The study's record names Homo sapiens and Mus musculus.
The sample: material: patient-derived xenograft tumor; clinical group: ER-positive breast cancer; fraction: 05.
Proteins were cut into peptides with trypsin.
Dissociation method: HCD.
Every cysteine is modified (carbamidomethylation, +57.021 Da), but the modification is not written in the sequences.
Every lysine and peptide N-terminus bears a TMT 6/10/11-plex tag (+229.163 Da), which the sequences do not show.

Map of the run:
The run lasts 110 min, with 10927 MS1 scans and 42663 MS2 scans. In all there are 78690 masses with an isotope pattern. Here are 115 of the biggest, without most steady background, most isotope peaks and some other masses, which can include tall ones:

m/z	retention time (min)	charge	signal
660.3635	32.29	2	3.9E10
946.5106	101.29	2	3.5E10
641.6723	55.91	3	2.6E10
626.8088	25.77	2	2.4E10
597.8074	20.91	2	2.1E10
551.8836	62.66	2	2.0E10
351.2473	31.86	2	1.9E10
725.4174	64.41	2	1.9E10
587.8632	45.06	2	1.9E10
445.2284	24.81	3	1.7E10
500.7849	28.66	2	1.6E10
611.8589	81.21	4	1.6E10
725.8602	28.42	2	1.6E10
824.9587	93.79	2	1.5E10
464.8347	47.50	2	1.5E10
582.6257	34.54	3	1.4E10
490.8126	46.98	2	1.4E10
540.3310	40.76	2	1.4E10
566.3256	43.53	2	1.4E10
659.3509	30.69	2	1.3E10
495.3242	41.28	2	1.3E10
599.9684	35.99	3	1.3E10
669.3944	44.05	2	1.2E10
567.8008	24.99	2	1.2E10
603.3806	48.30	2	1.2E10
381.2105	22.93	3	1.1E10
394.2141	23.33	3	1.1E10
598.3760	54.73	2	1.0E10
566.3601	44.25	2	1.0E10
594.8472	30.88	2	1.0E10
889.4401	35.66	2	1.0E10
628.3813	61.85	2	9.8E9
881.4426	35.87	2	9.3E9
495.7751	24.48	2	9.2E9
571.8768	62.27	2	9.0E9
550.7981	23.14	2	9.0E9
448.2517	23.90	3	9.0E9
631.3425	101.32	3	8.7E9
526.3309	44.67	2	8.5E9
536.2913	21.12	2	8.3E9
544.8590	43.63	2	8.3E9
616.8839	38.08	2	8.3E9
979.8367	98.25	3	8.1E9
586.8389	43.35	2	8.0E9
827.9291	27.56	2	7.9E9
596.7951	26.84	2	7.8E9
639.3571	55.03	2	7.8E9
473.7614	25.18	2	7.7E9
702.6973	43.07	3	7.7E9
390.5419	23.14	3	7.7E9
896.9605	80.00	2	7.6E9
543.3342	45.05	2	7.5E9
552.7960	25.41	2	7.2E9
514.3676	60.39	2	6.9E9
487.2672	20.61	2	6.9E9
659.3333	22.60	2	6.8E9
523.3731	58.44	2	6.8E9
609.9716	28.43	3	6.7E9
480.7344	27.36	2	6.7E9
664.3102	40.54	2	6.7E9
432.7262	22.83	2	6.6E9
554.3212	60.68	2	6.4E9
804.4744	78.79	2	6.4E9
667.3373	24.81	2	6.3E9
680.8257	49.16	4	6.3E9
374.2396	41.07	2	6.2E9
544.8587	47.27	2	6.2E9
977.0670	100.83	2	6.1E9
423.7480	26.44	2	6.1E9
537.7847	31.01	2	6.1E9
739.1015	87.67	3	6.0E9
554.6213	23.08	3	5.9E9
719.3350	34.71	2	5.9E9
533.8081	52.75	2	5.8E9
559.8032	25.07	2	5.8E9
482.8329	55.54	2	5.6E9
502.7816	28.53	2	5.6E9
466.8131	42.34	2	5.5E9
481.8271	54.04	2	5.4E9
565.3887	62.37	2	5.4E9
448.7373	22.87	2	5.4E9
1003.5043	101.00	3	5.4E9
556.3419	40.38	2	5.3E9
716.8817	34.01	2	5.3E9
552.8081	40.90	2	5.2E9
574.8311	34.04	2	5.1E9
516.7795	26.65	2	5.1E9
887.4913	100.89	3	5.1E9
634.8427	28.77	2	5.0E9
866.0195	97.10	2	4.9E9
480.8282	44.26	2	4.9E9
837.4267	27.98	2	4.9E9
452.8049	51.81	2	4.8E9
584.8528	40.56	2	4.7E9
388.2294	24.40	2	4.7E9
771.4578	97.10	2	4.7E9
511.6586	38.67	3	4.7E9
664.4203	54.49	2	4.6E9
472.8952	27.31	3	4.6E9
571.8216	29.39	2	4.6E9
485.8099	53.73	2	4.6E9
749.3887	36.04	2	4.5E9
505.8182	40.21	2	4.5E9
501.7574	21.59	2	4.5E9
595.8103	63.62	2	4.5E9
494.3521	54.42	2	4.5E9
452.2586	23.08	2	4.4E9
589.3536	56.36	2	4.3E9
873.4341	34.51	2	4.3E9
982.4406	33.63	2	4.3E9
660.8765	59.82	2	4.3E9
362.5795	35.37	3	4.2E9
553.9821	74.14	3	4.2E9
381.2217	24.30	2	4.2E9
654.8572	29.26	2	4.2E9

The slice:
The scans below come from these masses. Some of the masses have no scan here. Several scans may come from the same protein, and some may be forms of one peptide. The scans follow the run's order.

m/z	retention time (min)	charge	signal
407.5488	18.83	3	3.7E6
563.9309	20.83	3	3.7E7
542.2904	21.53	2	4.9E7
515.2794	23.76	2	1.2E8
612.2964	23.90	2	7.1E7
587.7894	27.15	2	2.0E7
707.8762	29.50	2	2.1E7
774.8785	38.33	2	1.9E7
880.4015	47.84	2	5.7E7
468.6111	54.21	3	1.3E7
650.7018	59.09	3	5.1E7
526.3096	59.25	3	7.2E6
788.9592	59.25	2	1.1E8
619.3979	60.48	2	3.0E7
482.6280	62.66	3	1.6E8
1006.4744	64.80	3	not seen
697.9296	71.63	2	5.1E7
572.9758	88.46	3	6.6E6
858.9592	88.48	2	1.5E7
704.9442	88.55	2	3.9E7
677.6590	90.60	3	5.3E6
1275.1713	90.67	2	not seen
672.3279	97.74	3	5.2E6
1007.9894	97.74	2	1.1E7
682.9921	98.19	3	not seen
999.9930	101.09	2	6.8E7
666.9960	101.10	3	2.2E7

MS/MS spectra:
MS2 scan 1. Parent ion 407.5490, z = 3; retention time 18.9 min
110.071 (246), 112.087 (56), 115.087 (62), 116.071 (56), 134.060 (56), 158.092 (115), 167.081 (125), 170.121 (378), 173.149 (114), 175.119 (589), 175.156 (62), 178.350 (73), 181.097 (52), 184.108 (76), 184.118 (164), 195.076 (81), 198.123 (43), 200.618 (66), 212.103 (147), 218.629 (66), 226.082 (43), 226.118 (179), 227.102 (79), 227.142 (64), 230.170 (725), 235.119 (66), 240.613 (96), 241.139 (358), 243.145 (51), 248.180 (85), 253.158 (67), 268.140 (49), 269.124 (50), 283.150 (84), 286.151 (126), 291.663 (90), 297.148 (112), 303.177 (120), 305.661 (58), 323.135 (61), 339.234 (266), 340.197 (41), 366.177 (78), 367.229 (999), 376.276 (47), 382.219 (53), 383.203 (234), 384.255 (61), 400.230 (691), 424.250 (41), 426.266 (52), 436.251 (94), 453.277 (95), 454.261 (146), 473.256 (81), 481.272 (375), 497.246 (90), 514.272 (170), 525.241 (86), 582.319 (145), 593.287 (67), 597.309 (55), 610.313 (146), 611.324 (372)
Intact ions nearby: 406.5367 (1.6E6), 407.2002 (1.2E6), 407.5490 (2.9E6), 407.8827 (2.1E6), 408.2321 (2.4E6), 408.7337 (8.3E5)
Possible sequences: {"HNEPNPQR": "99%"}
Interpreted peaks: b1 (367.229), tag ion (230.170), y3 (400.230), y1 (175.119), b2 (481.272), y5 (611.324), b2^2 (241.139), a1 (339.234), H immonium (110.071), y3-NH3 (383.203), int PQ (226.118), y4 (514.272), b1^2 (184.118), int PN (212.103), b3 (610.313), a3 (582.319), y2-NH3 (286.151), y2 (303.177), y1-NH3 (158.092), b3-NH3^2 (297.148), a2 (453.277), y4-NH3 (497.246), int EP (227.102), int PN-CO (184.108), b3-NH3 (593.287), y3^2 (200.618), b3^2 (305.661), R-NH3 immonium (112.087), y3-H2O (382.219), int PQ-CO (198.123)

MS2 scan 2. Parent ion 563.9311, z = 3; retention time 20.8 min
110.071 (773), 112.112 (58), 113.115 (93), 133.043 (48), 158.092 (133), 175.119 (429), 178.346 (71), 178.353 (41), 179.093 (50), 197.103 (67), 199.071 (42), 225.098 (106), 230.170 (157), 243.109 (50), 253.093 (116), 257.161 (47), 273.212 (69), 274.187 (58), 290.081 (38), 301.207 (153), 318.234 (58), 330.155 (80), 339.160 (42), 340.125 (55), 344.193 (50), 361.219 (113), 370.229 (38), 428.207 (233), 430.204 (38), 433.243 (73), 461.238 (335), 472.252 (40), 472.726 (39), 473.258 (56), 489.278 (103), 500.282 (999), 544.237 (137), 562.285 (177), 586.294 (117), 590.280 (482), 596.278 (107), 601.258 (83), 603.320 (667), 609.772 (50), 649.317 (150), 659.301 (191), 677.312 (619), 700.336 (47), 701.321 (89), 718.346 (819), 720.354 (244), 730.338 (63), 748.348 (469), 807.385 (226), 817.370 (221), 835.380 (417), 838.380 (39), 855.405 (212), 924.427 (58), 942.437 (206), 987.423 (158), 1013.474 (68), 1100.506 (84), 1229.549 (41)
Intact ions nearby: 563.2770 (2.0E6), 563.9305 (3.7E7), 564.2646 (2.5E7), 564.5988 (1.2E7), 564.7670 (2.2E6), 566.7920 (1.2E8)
Possible sequences: {"ACESASHDNQSVR": "99%"}
Interpreted peaks: y6 (718.346), H immonium (110.071), y5 (603.320), b4 (677.312), b3 (590.280), b5 (748.348), y1 (175.119), b6 (835.380), b2 (461.238), a5 (720.354), y7^2 (428.207), a6 (807.385), b6-H2O (817.370), y7 (855.405), y8 (942.437), b4-H2O (659.301), a3 (562.285), tag ion (230.170), b1 (301.207), a4 (649.317), b8^2 (544.237), y1-NH3 (158.092), y5-NH3 (586.294), int HD (253.093), y3 (361.219), int SH (225.098), y4 (489.278), y6-NH3 (701.321), y10 (1100.506), b9^2 (601.258), a2 (433.243), a1 (273.212), y9 (1013.474), int SH-CO (197.103), b5-H2O (730.338), y2 (274.187), y8-H2O (924.427), int SHD (340.125), int NQ (243.109), y3-NH3 (344.193), C(cam) immonium (133.043), y2-NH3 (257.161), y6-H2O (700.336), y11 (1229.549), y4-NH3 (472.252), y7-NH3 (838.380), int CE (290.081)

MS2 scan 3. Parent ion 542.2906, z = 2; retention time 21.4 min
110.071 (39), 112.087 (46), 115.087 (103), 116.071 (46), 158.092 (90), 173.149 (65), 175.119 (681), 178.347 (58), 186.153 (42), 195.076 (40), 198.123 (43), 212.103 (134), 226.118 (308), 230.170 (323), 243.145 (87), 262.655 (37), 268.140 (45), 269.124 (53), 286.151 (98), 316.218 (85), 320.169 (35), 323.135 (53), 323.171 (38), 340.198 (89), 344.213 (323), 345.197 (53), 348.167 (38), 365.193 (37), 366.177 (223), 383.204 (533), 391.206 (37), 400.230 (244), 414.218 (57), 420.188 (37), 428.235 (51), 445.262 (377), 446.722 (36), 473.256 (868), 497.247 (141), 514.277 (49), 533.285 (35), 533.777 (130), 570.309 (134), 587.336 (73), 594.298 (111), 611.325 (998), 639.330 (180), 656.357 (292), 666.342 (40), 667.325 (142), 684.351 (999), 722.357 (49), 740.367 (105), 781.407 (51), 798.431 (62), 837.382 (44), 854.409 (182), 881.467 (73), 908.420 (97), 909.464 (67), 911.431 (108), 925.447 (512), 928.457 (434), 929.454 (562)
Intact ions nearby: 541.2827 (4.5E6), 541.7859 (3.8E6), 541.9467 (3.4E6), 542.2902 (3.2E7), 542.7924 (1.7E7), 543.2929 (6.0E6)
Compared with scan 1, this peptide measures about 137.06 Da lighter. Shared peaks include scan 1's y1, y3, y4 and y5. Shifted by that mass: that scan's b2 to 344.213 (b1 here), b3 to 473.256 (b2 here).
Possible sequences: {"NEPNPQR": "98%"}
Interpreted peaks: b4 (684.351), y5 (611.325), b2 (473.256), y1 (175.119), y3-NH3 (383.204), a2 (445.262), tag ion (230.170), b1 (344.213), int PQ (226.118), a4 (656.357), y3 (400.230), b4-NH3 (667.325), y4-NH3 (497.247), b3 (570.309), int PN (212.103), p-NH3^2 (533.777), y5-NH3 (594.298), y6 (740.367), y2-NH3 (286.151), y1-NH3 (158.092), a1 (316.218), a6 (881.467), b6 (909.464), b5 (781.407), y6-H2O (722.357), y4 (514.277), R-NH3 immonium (112.087), int PQ-CO (198.123), b4-H2O (666.342), p-H2O^2 (533.285)

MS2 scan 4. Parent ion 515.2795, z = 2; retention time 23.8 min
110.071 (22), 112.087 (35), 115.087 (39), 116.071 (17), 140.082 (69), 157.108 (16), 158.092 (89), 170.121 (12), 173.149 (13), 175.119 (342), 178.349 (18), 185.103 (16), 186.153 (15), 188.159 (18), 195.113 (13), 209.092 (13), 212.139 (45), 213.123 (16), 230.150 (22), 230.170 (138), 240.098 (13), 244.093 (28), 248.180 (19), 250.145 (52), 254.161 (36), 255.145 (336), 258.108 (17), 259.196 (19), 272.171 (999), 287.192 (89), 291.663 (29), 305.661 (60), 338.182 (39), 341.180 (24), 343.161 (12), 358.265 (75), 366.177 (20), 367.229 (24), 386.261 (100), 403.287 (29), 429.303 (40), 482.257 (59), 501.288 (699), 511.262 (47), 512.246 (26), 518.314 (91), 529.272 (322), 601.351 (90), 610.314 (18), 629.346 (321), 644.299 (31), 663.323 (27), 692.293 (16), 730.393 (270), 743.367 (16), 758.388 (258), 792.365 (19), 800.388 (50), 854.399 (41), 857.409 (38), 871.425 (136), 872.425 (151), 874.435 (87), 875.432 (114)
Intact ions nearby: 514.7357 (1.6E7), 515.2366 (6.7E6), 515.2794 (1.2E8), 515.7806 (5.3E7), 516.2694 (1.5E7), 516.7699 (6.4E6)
Possible sequences: {"GVDQEPR": "99%"}
Interpreted peaks: y2 (272.171), b3 (501.288), y1 (175.119), y2-NH3 (255.145), y4 (529.272), b4 (629.346), a5 (730.393), b5 (758.388), tag ion (230.170), b2 (386.261), a4 (601.351), b1 (287.192), y1-NH3 (158.092), a2 (358.265), y4-H2O (511.262), y2-H2O (254.161), R-NH3 immonium (112.087), y5 (644.299), int DQ (244.093), y4-NH3 (512.246), a1 (259.196), int QE (258.108), y6 (743.367), y1-H2O (157.108), int QE-H2O (240.098), int VDQ (343.161)

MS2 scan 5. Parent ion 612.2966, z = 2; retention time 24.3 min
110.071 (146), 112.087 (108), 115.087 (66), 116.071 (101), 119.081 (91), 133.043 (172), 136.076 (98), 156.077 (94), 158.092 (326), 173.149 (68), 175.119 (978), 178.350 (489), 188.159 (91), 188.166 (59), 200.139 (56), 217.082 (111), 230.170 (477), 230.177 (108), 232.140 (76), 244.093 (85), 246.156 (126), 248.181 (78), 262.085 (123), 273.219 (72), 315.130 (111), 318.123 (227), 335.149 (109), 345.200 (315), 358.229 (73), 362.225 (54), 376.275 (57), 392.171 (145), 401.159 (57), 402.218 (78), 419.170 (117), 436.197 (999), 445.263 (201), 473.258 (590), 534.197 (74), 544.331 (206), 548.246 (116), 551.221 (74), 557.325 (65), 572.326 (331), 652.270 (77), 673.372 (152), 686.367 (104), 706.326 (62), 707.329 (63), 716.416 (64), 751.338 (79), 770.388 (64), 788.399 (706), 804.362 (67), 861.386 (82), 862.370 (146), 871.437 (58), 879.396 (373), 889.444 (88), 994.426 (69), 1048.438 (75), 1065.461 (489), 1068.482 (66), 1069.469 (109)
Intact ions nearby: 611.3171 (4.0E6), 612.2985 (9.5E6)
Possible sequences: {"DQVTDTCR": "99%"}
Interpreted peaks: y3 (436.197), y1 (175.119), b5 (788.399), b2 (473.258), tag ion (230.170), y7 (879.396), b3 (572.326), y1-NH3 (158.092), b1 (345.200), y2-NH3 (318.123), a3 (544.331), a2 (445.263), C(cam) immonium (133.043), b4 (673.372), y7-NH3 (862.370), int TC (262.085), y3-NH3 (419.170), int TD (217.082), y2 (335.149), R-NH3 immonium (112.087), b6 (889.444), y7-H2O (861.386), y6 (751.338), y5 (652.270), y4-NH3 (534.197), y4 (551.221), b5-H2O (770.388), b6-H2O (871.437)

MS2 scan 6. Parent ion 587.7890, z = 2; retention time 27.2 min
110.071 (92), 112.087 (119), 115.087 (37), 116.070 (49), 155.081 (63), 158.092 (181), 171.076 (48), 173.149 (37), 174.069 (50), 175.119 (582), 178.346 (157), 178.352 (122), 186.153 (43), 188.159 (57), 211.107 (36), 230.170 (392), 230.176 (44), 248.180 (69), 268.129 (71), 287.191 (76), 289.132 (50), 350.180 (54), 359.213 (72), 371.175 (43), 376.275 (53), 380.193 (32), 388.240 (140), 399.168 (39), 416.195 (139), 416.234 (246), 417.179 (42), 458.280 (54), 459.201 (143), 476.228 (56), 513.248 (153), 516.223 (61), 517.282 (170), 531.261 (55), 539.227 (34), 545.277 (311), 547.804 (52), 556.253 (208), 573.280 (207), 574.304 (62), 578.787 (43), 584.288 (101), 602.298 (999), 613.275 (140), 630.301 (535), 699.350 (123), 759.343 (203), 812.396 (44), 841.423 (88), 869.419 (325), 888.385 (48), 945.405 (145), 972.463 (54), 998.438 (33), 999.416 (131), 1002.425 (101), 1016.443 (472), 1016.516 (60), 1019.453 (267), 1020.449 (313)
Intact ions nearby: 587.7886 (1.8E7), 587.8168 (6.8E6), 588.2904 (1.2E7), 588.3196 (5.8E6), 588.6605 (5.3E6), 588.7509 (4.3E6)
Possible sequences: {"GEEGPP[+15.9949]GMR": "50%", "GEEGPPGM[+15.9949]R": "45%"}
Interpreted peaks, assuming the first: b4 (602.298), y1 (175.119), y6 (630.301), tag ion (230.170), b7 (869.419), b3 (545.277), b2 (416.234), y5-NH3 (556.253), y5 (573.280), y7 (759.343), y1-NH3 (158.092), a3 (517.282), y4-NH3 (459.201), y6-NH3 (613.275), a2 (388.240), b5 (699.350), R-NH3 immonium (112.087), b4-H2O (584.288), a7 (841.423), b1 (287.191), int GPP[+15.9949] (268.129), int GP (155.081), a4 (574.304), y4 (476.228), y2-NH3 (289.132), y8 (888.385), int P[+15.9949]G (171.076), b6 (812.396), y7-H2O^2 (371.175), p-H2O^2 (578.787), int PP[+15.9949]GM (399.168), int PP[+15.9949] (211.107)

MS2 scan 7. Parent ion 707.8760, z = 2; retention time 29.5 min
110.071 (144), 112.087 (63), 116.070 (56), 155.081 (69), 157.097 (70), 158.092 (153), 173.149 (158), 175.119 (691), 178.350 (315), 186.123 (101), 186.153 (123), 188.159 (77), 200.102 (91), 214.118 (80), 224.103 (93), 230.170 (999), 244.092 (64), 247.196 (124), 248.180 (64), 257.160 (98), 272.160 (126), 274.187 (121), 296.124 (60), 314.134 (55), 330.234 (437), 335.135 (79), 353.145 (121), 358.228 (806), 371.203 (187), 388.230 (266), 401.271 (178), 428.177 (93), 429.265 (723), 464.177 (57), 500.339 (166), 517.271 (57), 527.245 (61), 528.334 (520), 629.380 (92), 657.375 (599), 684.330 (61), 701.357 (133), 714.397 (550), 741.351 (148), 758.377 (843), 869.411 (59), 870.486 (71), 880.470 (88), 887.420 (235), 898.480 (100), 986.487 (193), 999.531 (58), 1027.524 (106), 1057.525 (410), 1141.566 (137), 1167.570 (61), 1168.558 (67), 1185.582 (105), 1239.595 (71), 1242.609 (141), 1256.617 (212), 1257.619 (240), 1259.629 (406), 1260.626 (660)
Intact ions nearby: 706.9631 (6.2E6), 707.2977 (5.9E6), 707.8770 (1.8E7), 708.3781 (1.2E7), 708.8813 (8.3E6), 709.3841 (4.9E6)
Possible sequences: {"QAVEGPSENVR": "99%"}
Interpreted peaks: tag ion (230.170), y7 (758.377), b1 (358.228), b2 (429.265), y1 (175.119), b4 (657.375), b5 (714.397), b3 (528.334), a1 (330.234), y10 (1057.525), y3 (388.230), y8 (887.420), y9 (986.487), y3-NH3 (371.203), a2 (401.271), a3 (500.339), y1-NH3 (158.092), y7-NH3 (741.351), b9 (1141.566), y6 (701.357), y2 (274.187), b8 (1027.524), int NV-CO (186.123), b7 (898.480), y2-NH3 (257.160), int PSEN (428.177), a4 (629.380), b7-H2O (880.470), int NV (214.118), a7 (870.486), int GP (155.081), int EN (244.092), R-NH3 immonium (112.087), y6-NH3 (684.330), int PSENV (527.245), int PSE-H2O (296.124), y8-H2O (869.411), a8 (999.531), y4 (517.271), int PSE (314.134)

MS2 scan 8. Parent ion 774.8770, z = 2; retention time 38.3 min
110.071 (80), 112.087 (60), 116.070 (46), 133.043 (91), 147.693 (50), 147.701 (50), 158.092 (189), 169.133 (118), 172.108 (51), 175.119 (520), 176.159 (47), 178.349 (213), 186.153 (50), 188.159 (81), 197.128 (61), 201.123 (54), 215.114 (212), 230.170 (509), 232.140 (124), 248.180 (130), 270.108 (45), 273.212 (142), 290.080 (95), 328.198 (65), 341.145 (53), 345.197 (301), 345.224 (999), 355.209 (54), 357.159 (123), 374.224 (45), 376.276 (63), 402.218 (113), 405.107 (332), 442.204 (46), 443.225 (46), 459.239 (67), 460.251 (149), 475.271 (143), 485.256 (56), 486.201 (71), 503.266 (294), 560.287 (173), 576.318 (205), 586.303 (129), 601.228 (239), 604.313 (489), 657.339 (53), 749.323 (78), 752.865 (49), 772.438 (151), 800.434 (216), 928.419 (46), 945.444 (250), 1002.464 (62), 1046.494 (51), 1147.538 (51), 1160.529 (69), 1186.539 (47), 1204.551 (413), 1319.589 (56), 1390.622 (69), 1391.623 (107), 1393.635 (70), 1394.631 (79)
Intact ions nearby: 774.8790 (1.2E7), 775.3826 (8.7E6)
Possible sequences: {"DGTTPVCEDIGR": "99%"}
Interpreted peaks: y3 (345.224), y1 (175.119), tag ion (230.170), b4 (604.313), int CED (405.107), b1 (345.197), b3 (503.266), y8 (945.444), int PVCED (601.228), b6 (800.434), y2-NH3 (215.114), a4 (576.318), y1-NH3 (158.092), a6 (772.438), y4 (460.251), a3 (475.271), b4-H2O (586.303), y2 (232.140), int PVC (357.159), int PV-CO (169.133), b2 (402.218), int CE (290.080), C(cam) immonium (133.043), y6 (749.323), int PVCE (486.201), y3-NH3 (328.198), int PV (197.128), R-NH3 immonium (112.087), b3-H2O (485.256), y10 (1147.538), y9 (1046.494), y8-NH3 (928.419), y4-NH3 (443.225), a2 (374.224)

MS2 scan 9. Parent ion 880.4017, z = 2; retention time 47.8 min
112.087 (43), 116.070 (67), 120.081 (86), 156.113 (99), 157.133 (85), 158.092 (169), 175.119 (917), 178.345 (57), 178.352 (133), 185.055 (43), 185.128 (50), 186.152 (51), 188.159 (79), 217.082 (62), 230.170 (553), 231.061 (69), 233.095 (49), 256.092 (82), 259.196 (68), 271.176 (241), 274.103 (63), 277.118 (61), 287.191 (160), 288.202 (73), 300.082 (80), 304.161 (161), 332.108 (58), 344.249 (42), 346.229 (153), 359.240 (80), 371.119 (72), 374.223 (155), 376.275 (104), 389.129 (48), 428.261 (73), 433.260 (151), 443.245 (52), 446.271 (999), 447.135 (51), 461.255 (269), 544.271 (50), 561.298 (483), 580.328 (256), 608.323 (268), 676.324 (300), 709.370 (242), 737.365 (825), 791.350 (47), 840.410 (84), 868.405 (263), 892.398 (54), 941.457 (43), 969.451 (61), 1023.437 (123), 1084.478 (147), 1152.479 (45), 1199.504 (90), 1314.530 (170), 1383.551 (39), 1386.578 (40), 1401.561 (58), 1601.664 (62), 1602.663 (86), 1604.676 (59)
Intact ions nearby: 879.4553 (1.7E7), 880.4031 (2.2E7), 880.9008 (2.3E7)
Possible sequences: {"GSSFEMTDDDSAIR": "99%"}
Interpreted peaks: y4 (446.271), y1 (175.119), b5 (737.365), tag ion (230.170), y5 (561.298), y6 (676.324), b3 (461.255), b4 (608.323), b6 (868.405), a4 (580.328), a5 (709.370), y2-NH3 (271.176), b10 (1314.530), y1-NH3 (158.092), b1 (287.191), b2 (374.223), a2 (346.229), a3 (433.260), b8 (1084.478), y9 (1023.437), b9 (1199.504), F immonium (120.081), int AI-CO (157.133), a6 (840.410), int DSA-H2O (256.092), y3 (359.240), y2 (288.202), y4-H2O (428.261), int DD (231.061), a1 (259.196), int DSA (274.103), int TD (217.082), b7 (969.451), int FE (277.118), int TDD (332.108), b11 (1401.561), y8 (892.398), b3-H2O (443.245), int TDDD (447.135), y5-NH3 (544.271), int AI (185.128), int MT (233.095), int DDSA (389.129), y7 (791.350), y10 (1152.479), R-NH3 immonium (112.087), a7 (941.457), y12 (1386.578), b11-H2O (1383.551)

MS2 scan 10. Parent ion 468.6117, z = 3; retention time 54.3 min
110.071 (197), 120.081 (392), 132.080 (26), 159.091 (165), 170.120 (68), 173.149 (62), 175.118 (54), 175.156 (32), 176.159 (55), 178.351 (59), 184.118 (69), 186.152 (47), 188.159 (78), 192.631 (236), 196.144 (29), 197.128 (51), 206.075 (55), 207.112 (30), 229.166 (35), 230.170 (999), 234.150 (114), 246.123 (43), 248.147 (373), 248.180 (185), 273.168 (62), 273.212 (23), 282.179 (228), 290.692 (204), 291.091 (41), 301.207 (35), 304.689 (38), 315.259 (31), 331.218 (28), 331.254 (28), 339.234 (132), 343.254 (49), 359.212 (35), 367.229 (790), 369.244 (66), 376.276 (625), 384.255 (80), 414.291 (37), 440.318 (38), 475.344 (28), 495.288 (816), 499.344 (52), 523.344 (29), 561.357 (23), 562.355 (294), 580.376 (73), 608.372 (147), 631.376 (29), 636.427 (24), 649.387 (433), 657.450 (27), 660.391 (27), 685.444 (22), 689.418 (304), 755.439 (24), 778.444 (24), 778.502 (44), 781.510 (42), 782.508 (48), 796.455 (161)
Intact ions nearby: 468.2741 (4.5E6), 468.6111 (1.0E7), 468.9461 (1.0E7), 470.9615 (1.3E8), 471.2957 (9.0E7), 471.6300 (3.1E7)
Possible sequences: {"HQIFSWK": "99%"}
Interpreted peaks: tag ion (230.170), b2 (495.288), b1 (367.229), y1 (376.276), y3 (649.387), F immonium (120.081), b2^2 (248.147), y2 (562.355), H immonium (110.071), W immonium (159.091), y4 (796.455), b3 (608.372), a1 (339.234), a3 (580.376), b1^2 (184.118), y2-NH3^2 (273.168), b3^2 (304.689), y3-H2O (631.376), b4 (755.439), y4-H2O (778.444)

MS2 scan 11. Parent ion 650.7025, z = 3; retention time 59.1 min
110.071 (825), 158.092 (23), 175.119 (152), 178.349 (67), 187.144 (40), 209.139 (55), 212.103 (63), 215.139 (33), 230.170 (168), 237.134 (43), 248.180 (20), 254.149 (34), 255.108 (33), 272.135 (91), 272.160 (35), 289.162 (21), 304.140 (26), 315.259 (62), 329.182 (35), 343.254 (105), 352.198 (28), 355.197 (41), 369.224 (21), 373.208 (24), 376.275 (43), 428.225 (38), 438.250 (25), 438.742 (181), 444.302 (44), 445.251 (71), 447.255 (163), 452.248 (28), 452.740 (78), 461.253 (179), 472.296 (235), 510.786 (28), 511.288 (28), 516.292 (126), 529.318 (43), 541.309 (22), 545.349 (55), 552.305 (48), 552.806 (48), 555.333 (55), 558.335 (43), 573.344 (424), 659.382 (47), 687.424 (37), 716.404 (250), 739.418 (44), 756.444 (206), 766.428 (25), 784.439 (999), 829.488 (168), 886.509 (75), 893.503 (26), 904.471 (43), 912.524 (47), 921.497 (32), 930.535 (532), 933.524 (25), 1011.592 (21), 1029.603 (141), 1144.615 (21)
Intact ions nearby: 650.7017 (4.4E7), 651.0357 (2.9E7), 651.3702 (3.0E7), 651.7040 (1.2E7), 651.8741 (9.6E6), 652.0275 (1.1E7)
Possible sequences: {"LETPNHVTLGTIGVNR": "99%"}
Interpreted peaks: b5 (784.439), H immonium (110.071), y9 (930.535), b3 (573.344), y7 (716.404), b2 (472.296), a5 (756.444), b6^2 (461.253), tag ion (230.170), y8 (829.488), y1 (175.119), y10 (1029.603), b1 (343.254), y2-NH3 (272.135), b6-NH3^2 (452.740), y4 (445.251), int PN (212.103), a1 (315.259), b3-H2O (555.333), a3 (545.349), int HV-CO (209.139), b8-H2O^2+i (552.806), b8-H2O^2 (552.305), y9-H2O (912.524), y6 (659.382), a2 (444.302), int HV (237.134), b6-NH3 (904.471), y5 (558.335), int TL-CO (187.144), y4-NH3 (428.225), int GTIG (329.182), int TLG (272.160), int TLG-H2O (254.149), int TL (215.139), b6 (921.497), b6-H2O^2 (452.248), b7^2+i (511.288), b7^2 (510.786), a6 (893.503), b5-H2O (766.428), int TLGT (373.208), y1-NH3 (158.092), y5-NH3 (541.309), y2 (289.162), y10-H2O (1011.592)

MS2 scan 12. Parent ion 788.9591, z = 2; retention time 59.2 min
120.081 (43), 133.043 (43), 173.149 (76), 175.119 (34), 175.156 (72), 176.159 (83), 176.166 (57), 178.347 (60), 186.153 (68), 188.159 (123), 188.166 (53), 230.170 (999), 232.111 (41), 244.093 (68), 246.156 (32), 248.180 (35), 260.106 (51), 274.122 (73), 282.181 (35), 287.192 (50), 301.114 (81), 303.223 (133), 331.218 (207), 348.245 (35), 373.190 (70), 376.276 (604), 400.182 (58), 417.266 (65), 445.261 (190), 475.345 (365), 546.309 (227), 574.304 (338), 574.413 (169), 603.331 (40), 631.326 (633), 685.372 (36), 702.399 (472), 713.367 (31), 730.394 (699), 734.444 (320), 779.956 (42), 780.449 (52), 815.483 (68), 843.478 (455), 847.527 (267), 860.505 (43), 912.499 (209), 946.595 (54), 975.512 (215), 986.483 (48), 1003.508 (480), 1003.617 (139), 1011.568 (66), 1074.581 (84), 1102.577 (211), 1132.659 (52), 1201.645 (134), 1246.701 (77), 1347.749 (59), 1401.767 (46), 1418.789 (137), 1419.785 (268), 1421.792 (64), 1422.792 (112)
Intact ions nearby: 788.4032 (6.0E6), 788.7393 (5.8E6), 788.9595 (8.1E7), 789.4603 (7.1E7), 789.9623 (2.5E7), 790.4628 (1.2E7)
Possible sequences: {"TNEGVLCVVK": "99%"}
Interpreted peaks: tag ion (230.170), b5 (730.394), b4 (631.326), y1 (376.276), b7 (1003.508), a5 (702.399), b6 (843.478), y2 (475.345), b3 (574.304), y4 (734.444), y5 (847.527), a3 (546.309), a7 (975.512), b8 (1102.577), b1 (331.218), b2 (445.261), y3 (574.413), y7 (1003.617), b9 (1201.645), a1 (303.223), a8 (1074.581), int NEG (301.114), y9 (1246.701), int LC (274.122), int VLC (373.190), int NE (244.093), a6 (815.483), a2 (417.266), int NEGV (400.182), y6 (946.595), y8 (1132.659), p-NH3^2 (780.449), int CV (260.106), b7-NH3 (986.483), C(cam) immonium (133.043), p-H2O^2 (779.956), int CV-CO (232.111), a4 (603.331), b5-NH3 (713.367)

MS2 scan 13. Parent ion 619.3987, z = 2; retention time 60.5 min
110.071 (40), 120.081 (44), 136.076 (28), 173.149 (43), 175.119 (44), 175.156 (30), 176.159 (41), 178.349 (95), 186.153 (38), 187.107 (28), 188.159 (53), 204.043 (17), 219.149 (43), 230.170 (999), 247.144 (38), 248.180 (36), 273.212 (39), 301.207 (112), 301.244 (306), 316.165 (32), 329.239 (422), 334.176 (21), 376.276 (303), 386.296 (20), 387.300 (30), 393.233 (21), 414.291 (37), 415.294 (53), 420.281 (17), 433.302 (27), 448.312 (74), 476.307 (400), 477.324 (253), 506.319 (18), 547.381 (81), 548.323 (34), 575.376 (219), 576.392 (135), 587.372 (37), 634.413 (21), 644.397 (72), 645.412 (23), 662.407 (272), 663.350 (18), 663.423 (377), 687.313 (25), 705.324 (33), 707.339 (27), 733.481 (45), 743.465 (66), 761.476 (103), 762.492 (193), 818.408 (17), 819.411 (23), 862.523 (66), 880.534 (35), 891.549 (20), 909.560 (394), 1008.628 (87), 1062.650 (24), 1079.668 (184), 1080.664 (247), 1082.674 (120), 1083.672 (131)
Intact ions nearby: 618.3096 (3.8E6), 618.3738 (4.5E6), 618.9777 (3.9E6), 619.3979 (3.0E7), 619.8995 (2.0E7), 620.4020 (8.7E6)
Possible sequences: {"VFVSVTK": "99%"}
Interpreted peaks: tag ion (230.170), b1 (329.239), b2 (476.307), y6 (909.560), y4 (663.423), a1 (301.244), y1 (376.276), b4 (662.407), y2 (477.324), b3 (575.376), y5 (762.492), y3 (576.392), b5 (761.476), a3 (547.381), a2 (448.312), b4-H2O (644.397), b5-H2O (743.465), b6 (862.523), a5 (733.481), F immonium (120.081), int FV-CO (219.149), int FV (247.144), int FVS-H2O (316.165), int VS (187.107), y4-H2O (645.412), int FVS (334.176), a4 (634.413), y6-H2O (891.549)

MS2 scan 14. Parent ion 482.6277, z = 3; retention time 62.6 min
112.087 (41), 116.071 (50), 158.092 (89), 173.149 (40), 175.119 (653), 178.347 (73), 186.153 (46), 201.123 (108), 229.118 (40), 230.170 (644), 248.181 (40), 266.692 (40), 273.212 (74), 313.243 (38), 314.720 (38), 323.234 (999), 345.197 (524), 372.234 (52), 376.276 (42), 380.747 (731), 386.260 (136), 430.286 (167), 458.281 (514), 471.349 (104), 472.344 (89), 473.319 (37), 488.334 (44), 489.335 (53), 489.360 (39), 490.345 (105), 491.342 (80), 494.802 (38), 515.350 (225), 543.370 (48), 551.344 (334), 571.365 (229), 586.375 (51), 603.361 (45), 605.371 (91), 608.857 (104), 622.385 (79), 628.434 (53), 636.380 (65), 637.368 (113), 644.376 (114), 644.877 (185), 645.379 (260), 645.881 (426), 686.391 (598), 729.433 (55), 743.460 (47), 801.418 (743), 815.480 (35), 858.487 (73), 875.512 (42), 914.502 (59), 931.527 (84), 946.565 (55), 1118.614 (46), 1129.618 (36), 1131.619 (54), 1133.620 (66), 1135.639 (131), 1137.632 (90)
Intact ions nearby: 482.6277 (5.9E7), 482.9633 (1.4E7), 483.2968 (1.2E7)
Possible sequences: {"DDIIDLKR": "50%", "DIDIDLKR": "25%", "none of these": "25%"}
Interpreted peaks, assuming the first: y3^2 (323.234), b5 (801.418), y4^2 (380.747), y1 (175.119), tag ion (230.170), b4 (686.391), b1 (345.197), y7^2 (551.344), y2-NH3 (515.350), int DI-CO (201.123), int LK (471.349), y1-NH3 (158.092), b7^2 (636.380), b6 (914.502), y3-NH3 (628.434), y4-NH3^2 (372.234), int DLK (586.375), y4-NH3 (743.460), R-NH3 immonium (112.087), y2^2 (266.692), int DI (229.118), y3-NH3^2 (314.720)

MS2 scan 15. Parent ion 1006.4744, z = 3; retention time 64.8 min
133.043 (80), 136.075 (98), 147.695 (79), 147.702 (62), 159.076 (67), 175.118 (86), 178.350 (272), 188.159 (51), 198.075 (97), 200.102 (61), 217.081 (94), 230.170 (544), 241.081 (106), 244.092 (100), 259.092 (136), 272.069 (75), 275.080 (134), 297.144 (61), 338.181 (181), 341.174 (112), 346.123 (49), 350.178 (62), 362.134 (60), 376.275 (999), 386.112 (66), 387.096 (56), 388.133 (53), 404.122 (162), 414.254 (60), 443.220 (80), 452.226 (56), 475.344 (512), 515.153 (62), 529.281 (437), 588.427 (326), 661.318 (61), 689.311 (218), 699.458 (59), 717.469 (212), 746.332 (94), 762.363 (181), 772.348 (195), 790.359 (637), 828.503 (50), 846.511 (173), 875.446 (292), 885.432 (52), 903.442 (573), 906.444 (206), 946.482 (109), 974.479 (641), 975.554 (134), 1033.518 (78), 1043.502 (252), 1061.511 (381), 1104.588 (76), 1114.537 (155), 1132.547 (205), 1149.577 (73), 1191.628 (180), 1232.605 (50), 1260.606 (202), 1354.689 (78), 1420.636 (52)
Possible sequences: {"PSDCTLASAQCNEYSEEEELVK": "99%"}
Interpreted peaks: y1 (376.275), b7 (974.479), b5 (790.359), b6 (903.442), tag ion (230.170), y2 (475.344), b3 (529.281), b8 (1061.511), y3 (588.427), a6 (875.446), b8-H2O (1043.502), b4 (689.311), y4 (717.469), b9 (1132.547), b10 (1260.606), b5-H2O (772.348), a5 (762.363), y8 (1191.628), y5 (846.511), int CNE (404.122), y17^2 (1114.537), int EE (259.092), y6 (975.554), int CN (275.080), a7 (946.482), int EE-H2O (241.081), int NE (244.092), Y immonium (136.075), int SE (217.081), C(cam) immonium (133.043), a8 (1033.518), y9 (1354.689), y7 (1104.588), int AS (159.076), int CNE-H2O (386.112), a4 (661.318), int AQ (200.102), b2 (414.254), y4-H2O (699.458), int EEE (388.133), b6-H2O (885.432), b11 (1420.636), y5-H2O (828.503), a10 (1232.605), int SEE (346.123)

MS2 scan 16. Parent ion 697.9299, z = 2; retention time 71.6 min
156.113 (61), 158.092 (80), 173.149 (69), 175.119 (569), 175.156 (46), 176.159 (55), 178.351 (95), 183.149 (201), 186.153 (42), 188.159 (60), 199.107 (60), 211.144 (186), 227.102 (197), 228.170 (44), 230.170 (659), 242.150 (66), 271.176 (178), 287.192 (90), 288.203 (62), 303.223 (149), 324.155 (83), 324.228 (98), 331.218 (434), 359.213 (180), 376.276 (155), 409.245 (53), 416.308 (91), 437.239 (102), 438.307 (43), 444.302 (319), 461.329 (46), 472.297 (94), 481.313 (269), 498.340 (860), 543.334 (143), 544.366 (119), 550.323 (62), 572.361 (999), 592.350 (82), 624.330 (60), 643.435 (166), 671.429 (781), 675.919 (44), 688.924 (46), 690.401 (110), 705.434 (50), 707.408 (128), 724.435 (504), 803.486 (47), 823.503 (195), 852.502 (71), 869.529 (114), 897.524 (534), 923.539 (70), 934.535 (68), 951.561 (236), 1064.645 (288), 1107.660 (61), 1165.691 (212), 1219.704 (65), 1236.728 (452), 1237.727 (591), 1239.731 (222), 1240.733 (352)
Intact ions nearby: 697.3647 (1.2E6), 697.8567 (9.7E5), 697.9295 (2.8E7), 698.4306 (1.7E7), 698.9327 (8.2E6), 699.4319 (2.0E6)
Possible sequences: {"TIQVPEPILR": "99%"}
Interpreted peaks: b3 (572.361), y4 (498.340), b4 (671.429), tag ion (230.170), y1 (175.119), b6 (897.524), y6 (724.435), b1 (331.218), b2 (444.302), y9 (1064.645), y4-NH3 (481.313), y8 (951.561), int PI-CO (183.149), int PE (227.102), y7 (823.503), int PI (211.144), y2-NH3 (271.176), a4 (643.435), a1 (303.223), y6-NH3 (707.408), a3 (544.366), a6 (869.529), int PEPI (437.239), int PIL (324.228), a2 (416.308), int PEP (324.155), y1-NH3 (158.092), y8-NH3 (934.535), int IQ (242.150), int PEPIL (550.323), y2 (288.203), b8 (1107.660), int PE-CO (199.107), p-H2O^2 (688.924)

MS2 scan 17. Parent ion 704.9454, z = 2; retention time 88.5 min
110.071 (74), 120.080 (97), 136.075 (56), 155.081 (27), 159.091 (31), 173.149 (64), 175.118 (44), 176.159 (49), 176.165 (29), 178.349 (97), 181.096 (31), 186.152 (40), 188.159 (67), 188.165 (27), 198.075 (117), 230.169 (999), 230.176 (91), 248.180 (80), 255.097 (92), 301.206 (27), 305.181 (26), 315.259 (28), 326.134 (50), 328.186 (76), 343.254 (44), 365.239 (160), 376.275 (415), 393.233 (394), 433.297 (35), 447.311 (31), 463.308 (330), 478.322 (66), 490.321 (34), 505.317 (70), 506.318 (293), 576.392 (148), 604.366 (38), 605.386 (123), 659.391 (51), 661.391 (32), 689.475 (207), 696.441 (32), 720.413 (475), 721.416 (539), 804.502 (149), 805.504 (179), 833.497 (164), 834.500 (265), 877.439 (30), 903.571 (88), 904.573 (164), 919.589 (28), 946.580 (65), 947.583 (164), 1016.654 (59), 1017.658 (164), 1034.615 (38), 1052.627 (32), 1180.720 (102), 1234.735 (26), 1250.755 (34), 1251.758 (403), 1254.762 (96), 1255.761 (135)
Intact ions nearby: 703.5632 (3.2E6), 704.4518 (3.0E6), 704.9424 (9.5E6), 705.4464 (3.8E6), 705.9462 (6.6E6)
Possible sequences: {"YLVDLISK": "99%"}
Interpreted peaks: tag ion (230.169), b4 (720.413), y1 (376.275), b1 (393.233), y2 (463.308), b2 (506.318), y4 (689.475), a5 (805.504), b5 (833.497), a1 (365.239), y5 (804.502), y3 (576.392), b3 (605.386), y6 (903.571), int LVD (328.186), a2 (478.322), b6 (946.580), y7 (1016.654), Y immonium (136.075)

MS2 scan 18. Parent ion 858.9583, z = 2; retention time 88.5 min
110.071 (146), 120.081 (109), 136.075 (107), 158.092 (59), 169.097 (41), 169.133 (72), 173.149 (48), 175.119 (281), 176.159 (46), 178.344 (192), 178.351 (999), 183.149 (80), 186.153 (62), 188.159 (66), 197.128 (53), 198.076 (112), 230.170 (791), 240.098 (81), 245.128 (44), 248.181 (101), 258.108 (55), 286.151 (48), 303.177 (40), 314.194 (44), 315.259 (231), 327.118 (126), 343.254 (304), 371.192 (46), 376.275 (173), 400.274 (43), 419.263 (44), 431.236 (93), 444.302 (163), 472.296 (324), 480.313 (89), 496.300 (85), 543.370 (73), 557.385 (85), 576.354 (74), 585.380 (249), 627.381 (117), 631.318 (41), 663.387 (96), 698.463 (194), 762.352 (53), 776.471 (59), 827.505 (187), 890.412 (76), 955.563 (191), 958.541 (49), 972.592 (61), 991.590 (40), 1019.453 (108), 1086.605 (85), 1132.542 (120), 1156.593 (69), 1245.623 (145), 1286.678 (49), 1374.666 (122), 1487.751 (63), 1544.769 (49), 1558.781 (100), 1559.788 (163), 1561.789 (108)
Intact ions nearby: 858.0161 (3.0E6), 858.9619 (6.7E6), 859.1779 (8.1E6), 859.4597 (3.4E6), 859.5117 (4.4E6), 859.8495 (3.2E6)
Possible sequences: {"LELLEQMAEQQR": "99%"}
Interpreted peaks: tag ion (230.170), b2 (472.296), b1 (343.254), y1 (175.119), b3 (585.380), a1 (315.259), b4 (698.463), b6 (955.563), b5 (827.505), a2 (444.302), y10 (1245.623), y11 (1374.666), y9 (1132.542), y8 (1019.453), y3 (431.236), a3 (557.385), b7 (1086.605), y7 (890.412), y1-NH3 (158.092), y6 (762.352), b9 (1286.678), y2-NH3 (286.151), int LEQ (371.192), y5 (631.318), y2 (303.177)

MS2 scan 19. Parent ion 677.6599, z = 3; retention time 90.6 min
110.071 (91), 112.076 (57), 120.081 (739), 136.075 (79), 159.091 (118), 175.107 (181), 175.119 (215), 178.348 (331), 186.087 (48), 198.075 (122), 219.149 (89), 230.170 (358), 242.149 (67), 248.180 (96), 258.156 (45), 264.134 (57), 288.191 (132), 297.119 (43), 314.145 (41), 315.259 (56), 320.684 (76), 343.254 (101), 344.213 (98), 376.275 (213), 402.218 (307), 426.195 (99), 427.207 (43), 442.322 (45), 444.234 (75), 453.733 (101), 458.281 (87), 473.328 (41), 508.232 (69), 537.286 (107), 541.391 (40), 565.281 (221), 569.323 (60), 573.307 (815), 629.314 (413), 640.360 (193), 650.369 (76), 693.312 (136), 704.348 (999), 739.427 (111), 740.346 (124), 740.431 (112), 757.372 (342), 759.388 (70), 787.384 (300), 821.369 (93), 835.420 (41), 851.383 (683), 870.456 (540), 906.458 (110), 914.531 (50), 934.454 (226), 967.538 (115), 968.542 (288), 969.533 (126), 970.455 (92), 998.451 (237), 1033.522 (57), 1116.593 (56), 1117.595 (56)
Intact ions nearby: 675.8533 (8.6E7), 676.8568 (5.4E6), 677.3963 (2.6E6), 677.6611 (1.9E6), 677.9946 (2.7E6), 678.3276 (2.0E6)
Possible sequences: {"IDDMM[+15.9949]FVLQGQWM[+15.9949]R": "98%"}
Interpreted peaks: b4 (704.348), b3 (573.307), F immonium (120.081), b5 (851.383), y7-CH4SO (870.456), y5-CH4SO (629.314), tag ion (230.170), y6-CH4SO (757.372), b5-CH4SO (787.384), b6 (998.451), y7 (934.454), y1 (175.119), y5 (693.312), W immonium (159.091), b1 (343.254), y6 (821.369), a6 (970.455), b2 (458.281), y3-CH4SO (444.234), y3 (508.232), int LQ (242.149), y8 (1033.522), y9-CH4SO+i (1117.595), y9-CH4SO (1116.593), a1 (315.259), int QG (186.087), y2-CH4SO (258.156), int QGQ (314.145)

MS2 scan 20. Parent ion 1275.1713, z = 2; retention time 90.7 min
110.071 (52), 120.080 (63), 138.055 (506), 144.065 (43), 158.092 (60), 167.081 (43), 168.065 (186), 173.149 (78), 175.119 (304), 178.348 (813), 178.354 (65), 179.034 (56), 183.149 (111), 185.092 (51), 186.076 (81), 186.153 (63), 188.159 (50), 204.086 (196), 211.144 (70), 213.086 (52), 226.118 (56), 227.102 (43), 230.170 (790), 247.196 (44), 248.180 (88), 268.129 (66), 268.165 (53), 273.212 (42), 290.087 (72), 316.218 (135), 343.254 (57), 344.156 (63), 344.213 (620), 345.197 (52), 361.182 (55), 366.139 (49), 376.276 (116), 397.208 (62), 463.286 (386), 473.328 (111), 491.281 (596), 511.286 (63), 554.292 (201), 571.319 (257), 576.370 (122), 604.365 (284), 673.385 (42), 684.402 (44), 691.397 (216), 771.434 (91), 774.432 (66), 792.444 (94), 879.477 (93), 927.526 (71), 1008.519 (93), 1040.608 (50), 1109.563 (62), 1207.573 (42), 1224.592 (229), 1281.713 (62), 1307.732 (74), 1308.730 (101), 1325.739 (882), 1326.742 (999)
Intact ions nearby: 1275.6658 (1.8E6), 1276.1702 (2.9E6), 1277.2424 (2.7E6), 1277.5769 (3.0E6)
Possible sequences: {"NFLSTSETDPSTLGVSLPIGER": "99%"}
Interpreted peaks: y13+i (1326.742), y13 (1325.739), tag ion (230.170), b1 (344.213), b2 (491.281), a2 (463.286), y1 (175.119), b3 (604.365), y5 (571.319), b9 (1224.592), b4 (691.397), y5-NH3 (554.292), a1 (316.218), a3 (576.370), int LP-CO (183.149), y13-H2O+i (1308.730), b5 (792.444), b6 (879.477), b7 (1008.519), y7 (771.434), y13-H2O (1307.732), y9 (927.526), int LP (211.144), b5-H2O (774.432), F immonium (120.080), y3-NH3 (344.156), b8 (1109.563), int PIGE (397.208), y1-NH3 (158.092), y3 (361.182), int PIG (268.165), int DP (213.086), int PS (185.092), y10 (1040.608), y6 (684.402), int PS-H2O (167.081), b9-NH3 (1207.573), b4-H2O (673.385)

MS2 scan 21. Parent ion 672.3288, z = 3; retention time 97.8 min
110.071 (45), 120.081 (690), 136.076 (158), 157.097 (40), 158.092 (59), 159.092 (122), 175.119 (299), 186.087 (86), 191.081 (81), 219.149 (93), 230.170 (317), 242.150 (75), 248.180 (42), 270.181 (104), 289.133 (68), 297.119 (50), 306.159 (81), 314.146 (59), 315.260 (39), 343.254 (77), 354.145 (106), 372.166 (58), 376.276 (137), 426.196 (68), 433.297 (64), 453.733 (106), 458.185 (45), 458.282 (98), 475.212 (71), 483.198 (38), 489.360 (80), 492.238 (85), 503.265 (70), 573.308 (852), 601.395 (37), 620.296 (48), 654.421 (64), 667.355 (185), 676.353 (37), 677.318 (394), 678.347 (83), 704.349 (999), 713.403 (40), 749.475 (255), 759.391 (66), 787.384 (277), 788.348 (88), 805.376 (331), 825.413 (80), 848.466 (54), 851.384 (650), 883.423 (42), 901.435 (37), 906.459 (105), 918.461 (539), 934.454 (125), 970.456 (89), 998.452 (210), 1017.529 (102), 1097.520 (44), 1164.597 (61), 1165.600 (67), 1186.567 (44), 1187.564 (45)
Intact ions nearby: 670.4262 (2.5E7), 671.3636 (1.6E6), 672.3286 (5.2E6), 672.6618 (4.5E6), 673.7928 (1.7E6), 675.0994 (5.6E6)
Compared with scan 19, this peptide measures about 15.99 Da lighter. Shared peaks include scan 19's b1, b2, b3, b4, b5, b6 and y1. Moved by the same mass: that scan's y3 to 492.238, y5 to 677.318, y6 to 805.376, y7 to 918.461, y8 to 1017.529.
Possible sequences: {"IDDMM[+15.9949]FVLQGQWMR": "99%"}
Interpreted peaks: b4 (704.349), b3 (573.308), F immonium (120.081), b5 (851.384), y7 (918.461), y5 (677.318), y6 (805.376), tag ion (230.170), y1 (175.119), b5-CH4SO (787.384), b6 (998.452), b6-CH4SO (934.454), W immonium (159.092), y8 (1017.529), b2 (458.282), a6 (970.456), y6-NH3 (788.348), int QG (186.087), y3 (492.238), y2 (306.159), b1 (343.254), int LQ (242.150), y3-NH3 (475.212), y2-NH3 (289.133), y9+i (1165.600), y9 (1164.597), y1-NH3 (158.092), int QGQ (314.146), int GQW (372.166), y4 (620.296), b7 (1097.520), a1 (315.260), a4 (676.353), y7-NH3 (901.435)

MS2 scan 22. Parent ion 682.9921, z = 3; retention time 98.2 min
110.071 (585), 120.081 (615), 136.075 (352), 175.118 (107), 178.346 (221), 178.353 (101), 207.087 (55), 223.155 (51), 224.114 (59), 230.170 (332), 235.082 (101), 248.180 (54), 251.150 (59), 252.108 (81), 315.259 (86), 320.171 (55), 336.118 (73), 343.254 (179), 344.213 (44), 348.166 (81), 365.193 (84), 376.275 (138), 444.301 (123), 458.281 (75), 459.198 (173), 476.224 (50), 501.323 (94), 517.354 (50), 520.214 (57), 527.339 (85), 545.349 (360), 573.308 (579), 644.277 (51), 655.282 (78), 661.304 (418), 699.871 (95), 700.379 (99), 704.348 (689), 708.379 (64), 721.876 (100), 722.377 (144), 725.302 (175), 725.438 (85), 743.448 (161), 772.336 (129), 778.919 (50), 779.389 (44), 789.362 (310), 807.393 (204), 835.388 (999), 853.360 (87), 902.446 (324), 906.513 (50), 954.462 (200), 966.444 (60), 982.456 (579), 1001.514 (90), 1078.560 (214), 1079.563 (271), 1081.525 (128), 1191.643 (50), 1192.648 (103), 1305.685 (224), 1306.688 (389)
Relative to scan 19, the neutral mass is about 16.00 Da heavier. Shared peaks include scan 19's b1, b2, b3, b4 and y1.
Possible sequences: {"IDDMMFVLQGQW[+31.9898]M[+15.9949]R": "85%", "none of these": "15%"}
Interpreted peaks: b5 (835.388), b4 (704.348), F immonium (120.081), b3 (573.308), b6 (982.456), y5-CH4SO (661.304), tag ion (230.170), y7-CH4SO (902.446), y6-CH4SO (789.362), a5 (807.393), a6 (954.462), b1 (343.254), y5 (725.302), b7 (1081.525), y1 (175.118), y8-CH4SO (1001.514), y6 (853.360), a1 (315.259), b2 (458.281), y7 (966.444), y3-CH4SO (476.224)

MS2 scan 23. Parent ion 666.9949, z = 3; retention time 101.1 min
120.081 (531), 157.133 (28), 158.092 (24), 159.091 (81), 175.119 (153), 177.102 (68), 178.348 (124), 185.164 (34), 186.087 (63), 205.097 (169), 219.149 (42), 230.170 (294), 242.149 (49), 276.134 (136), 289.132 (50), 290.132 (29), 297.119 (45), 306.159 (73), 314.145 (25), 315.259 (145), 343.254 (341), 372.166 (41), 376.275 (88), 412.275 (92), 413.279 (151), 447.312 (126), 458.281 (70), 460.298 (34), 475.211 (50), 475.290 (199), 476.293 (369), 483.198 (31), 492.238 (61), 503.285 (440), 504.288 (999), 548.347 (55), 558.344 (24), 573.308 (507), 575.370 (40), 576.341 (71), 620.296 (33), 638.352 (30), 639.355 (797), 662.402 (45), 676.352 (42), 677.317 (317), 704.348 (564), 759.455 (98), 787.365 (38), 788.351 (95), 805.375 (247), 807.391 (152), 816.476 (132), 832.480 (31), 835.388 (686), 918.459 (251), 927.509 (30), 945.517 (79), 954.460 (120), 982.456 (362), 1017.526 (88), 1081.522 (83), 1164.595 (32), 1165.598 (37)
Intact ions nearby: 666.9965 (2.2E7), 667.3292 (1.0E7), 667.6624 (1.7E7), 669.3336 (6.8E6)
Relative to scan 21, this peptide measures about 16.00 Da lighter. The peaks in common include that scan's y2, y3, y4, y5, y6, y7, y8 and y9. Moved by the same mass: scan 21's b5 to 835.388, b6 to 982.456, b7 to 1081.522.
Possible sequences: {"IDDMMFVLQGQWMR": "99%"}
Interpreted peaks: b5 (835.388), b4 (704.348), F immonium (120.081), b3 (573.308), b6 (982.456), b1 (343.254), y5 (677.317), tag ion (230.170), y7 (918.459), y6 (805.375), y1 (175.119), a5 (807.391), a1 (315.259), a6 (954.460), y6-NH3 (788.351), y8 (1017.526), b7 (1081.522), W immonium (159.091), y2 (306.159), b2 (458.281), int QG (186.087), y3 (492.238), y3-NH3 (475.211), y2-NH3 (289.132), int LQ (242.149), a4 (676.352), int GQW (372.166), y9+i (1165.598), y4 (620.296), y9 (1164.595), int QGQ (314.145), y1-NH3 (158.092)

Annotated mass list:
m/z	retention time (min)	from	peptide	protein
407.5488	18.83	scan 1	HNEPNPQR	B4GALT2
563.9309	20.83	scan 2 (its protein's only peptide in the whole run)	ACESASHDNQSVR	TRMT10A (rests on one peptide)
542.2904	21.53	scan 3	NEPNPQR	B4GALT2 (or a close relative)
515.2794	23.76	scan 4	GVDQEPR	DSC2
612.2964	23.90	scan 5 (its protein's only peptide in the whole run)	DQVTDTCR	CHST11 (rests on one peptide)
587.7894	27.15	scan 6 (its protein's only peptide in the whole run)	GEEGPP[+15.9949]GMR (site uncertain)	COL16A1 (rests on one peptide)
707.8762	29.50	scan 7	QAVEGPSENVR	UQCRC1
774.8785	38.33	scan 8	DGTTPVCEDIGR	UQCRC1
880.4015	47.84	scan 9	GSSFEMTDDDSAIR	DHX30
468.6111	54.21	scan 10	HQIFSWK	DDX60
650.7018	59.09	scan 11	LETPNHVTLGTIGVNR	DDX60
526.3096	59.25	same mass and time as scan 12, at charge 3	TNEGVLCVVK	DSC2 (or a close relative)
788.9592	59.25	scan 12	TNEGVLCVVK	DSC2 (or a close relative)
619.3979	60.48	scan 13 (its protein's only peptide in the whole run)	VFVSVTK	Cers5 (rests on one peptide)
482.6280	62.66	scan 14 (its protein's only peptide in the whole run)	DDIIDLKR (uncertain)	Cubn, if the peptide is right (rests on one peptide)
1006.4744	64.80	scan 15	PSDCTLASAQCNEYSEEEELVK	DHX30
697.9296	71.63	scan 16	TIQVPEPILR	DHX30
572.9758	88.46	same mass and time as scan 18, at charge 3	LELLEQMAEQQR	CSPP1
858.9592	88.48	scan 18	LELLEQMAEQQR	CSPP1
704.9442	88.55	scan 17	YLVDLISK	DDX60
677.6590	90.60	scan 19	IDDMM[+15.9949]FVLQGQWM[+15.9949]R	UQCRC1
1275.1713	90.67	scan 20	NFLSTSETDPSTLGVSLPIGER	CSPP1
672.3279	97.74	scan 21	IDDMM[+15.9949]FVLQGQWMR	UQCRC1
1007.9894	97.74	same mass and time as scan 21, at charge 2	IDDMM[+15.9949]FVLQGQWMR	UQCRC1
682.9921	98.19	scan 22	IDDMMFVLQGQW[+31.9898]M[+15.9949]R	UQCRC1
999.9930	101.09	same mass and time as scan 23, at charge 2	IDDMMFVLQGQWMR	UQCRC1
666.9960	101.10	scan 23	IDDMMFVLQGQWMR	UQCRC1

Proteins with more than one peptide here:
- Scans 1 and 3: 2 peptides of Beta-1,4-galactosyltransferase 2 (B4GALT2, O60909). These scans cover residues 316-323 of its 372 residues. 1 of the peptides could also come from a close relative.
- Scans 4 and 12: 2 peptides of Desmocollin-2 (DSC2, Q02487). These scans cover residues 177-183 and 412-421 of its 901 residues. 1 of the peptides could also come from a close relative.
- Scans 7, 8, 19, 21, 22 and 23: 3 peptides of Cytochrome b-c1 complex subunit 1, mitochondrial (UQCRC1, P31930). These scans cover residues 199-209, 365-378 and 404-415 of its 480 residues.
- Scans 9, 15 and 16: 3 peptides of ATP-dependent RNA helicase DHX30 (DHX30, Q7L2E3). These scans cover residues 224-237, 347-356 and 995-1016 of its 1194 residues.
- Scans 10, 11 and 17: 3 peptides of Probable ATP-dependent RNA helicase DDX60 (DDX60, Q8IY21). These scans cover residues 71-78, 196-202 and 1603-1618 of its 1712 residues.
- Scans 18 and 20: 2 peptides of Centrosome and spindle pole-associated protein 1 (CSPP1, Q1MSJ5). These scans cover residues 147-168 and 425-436 of its 1256 residues.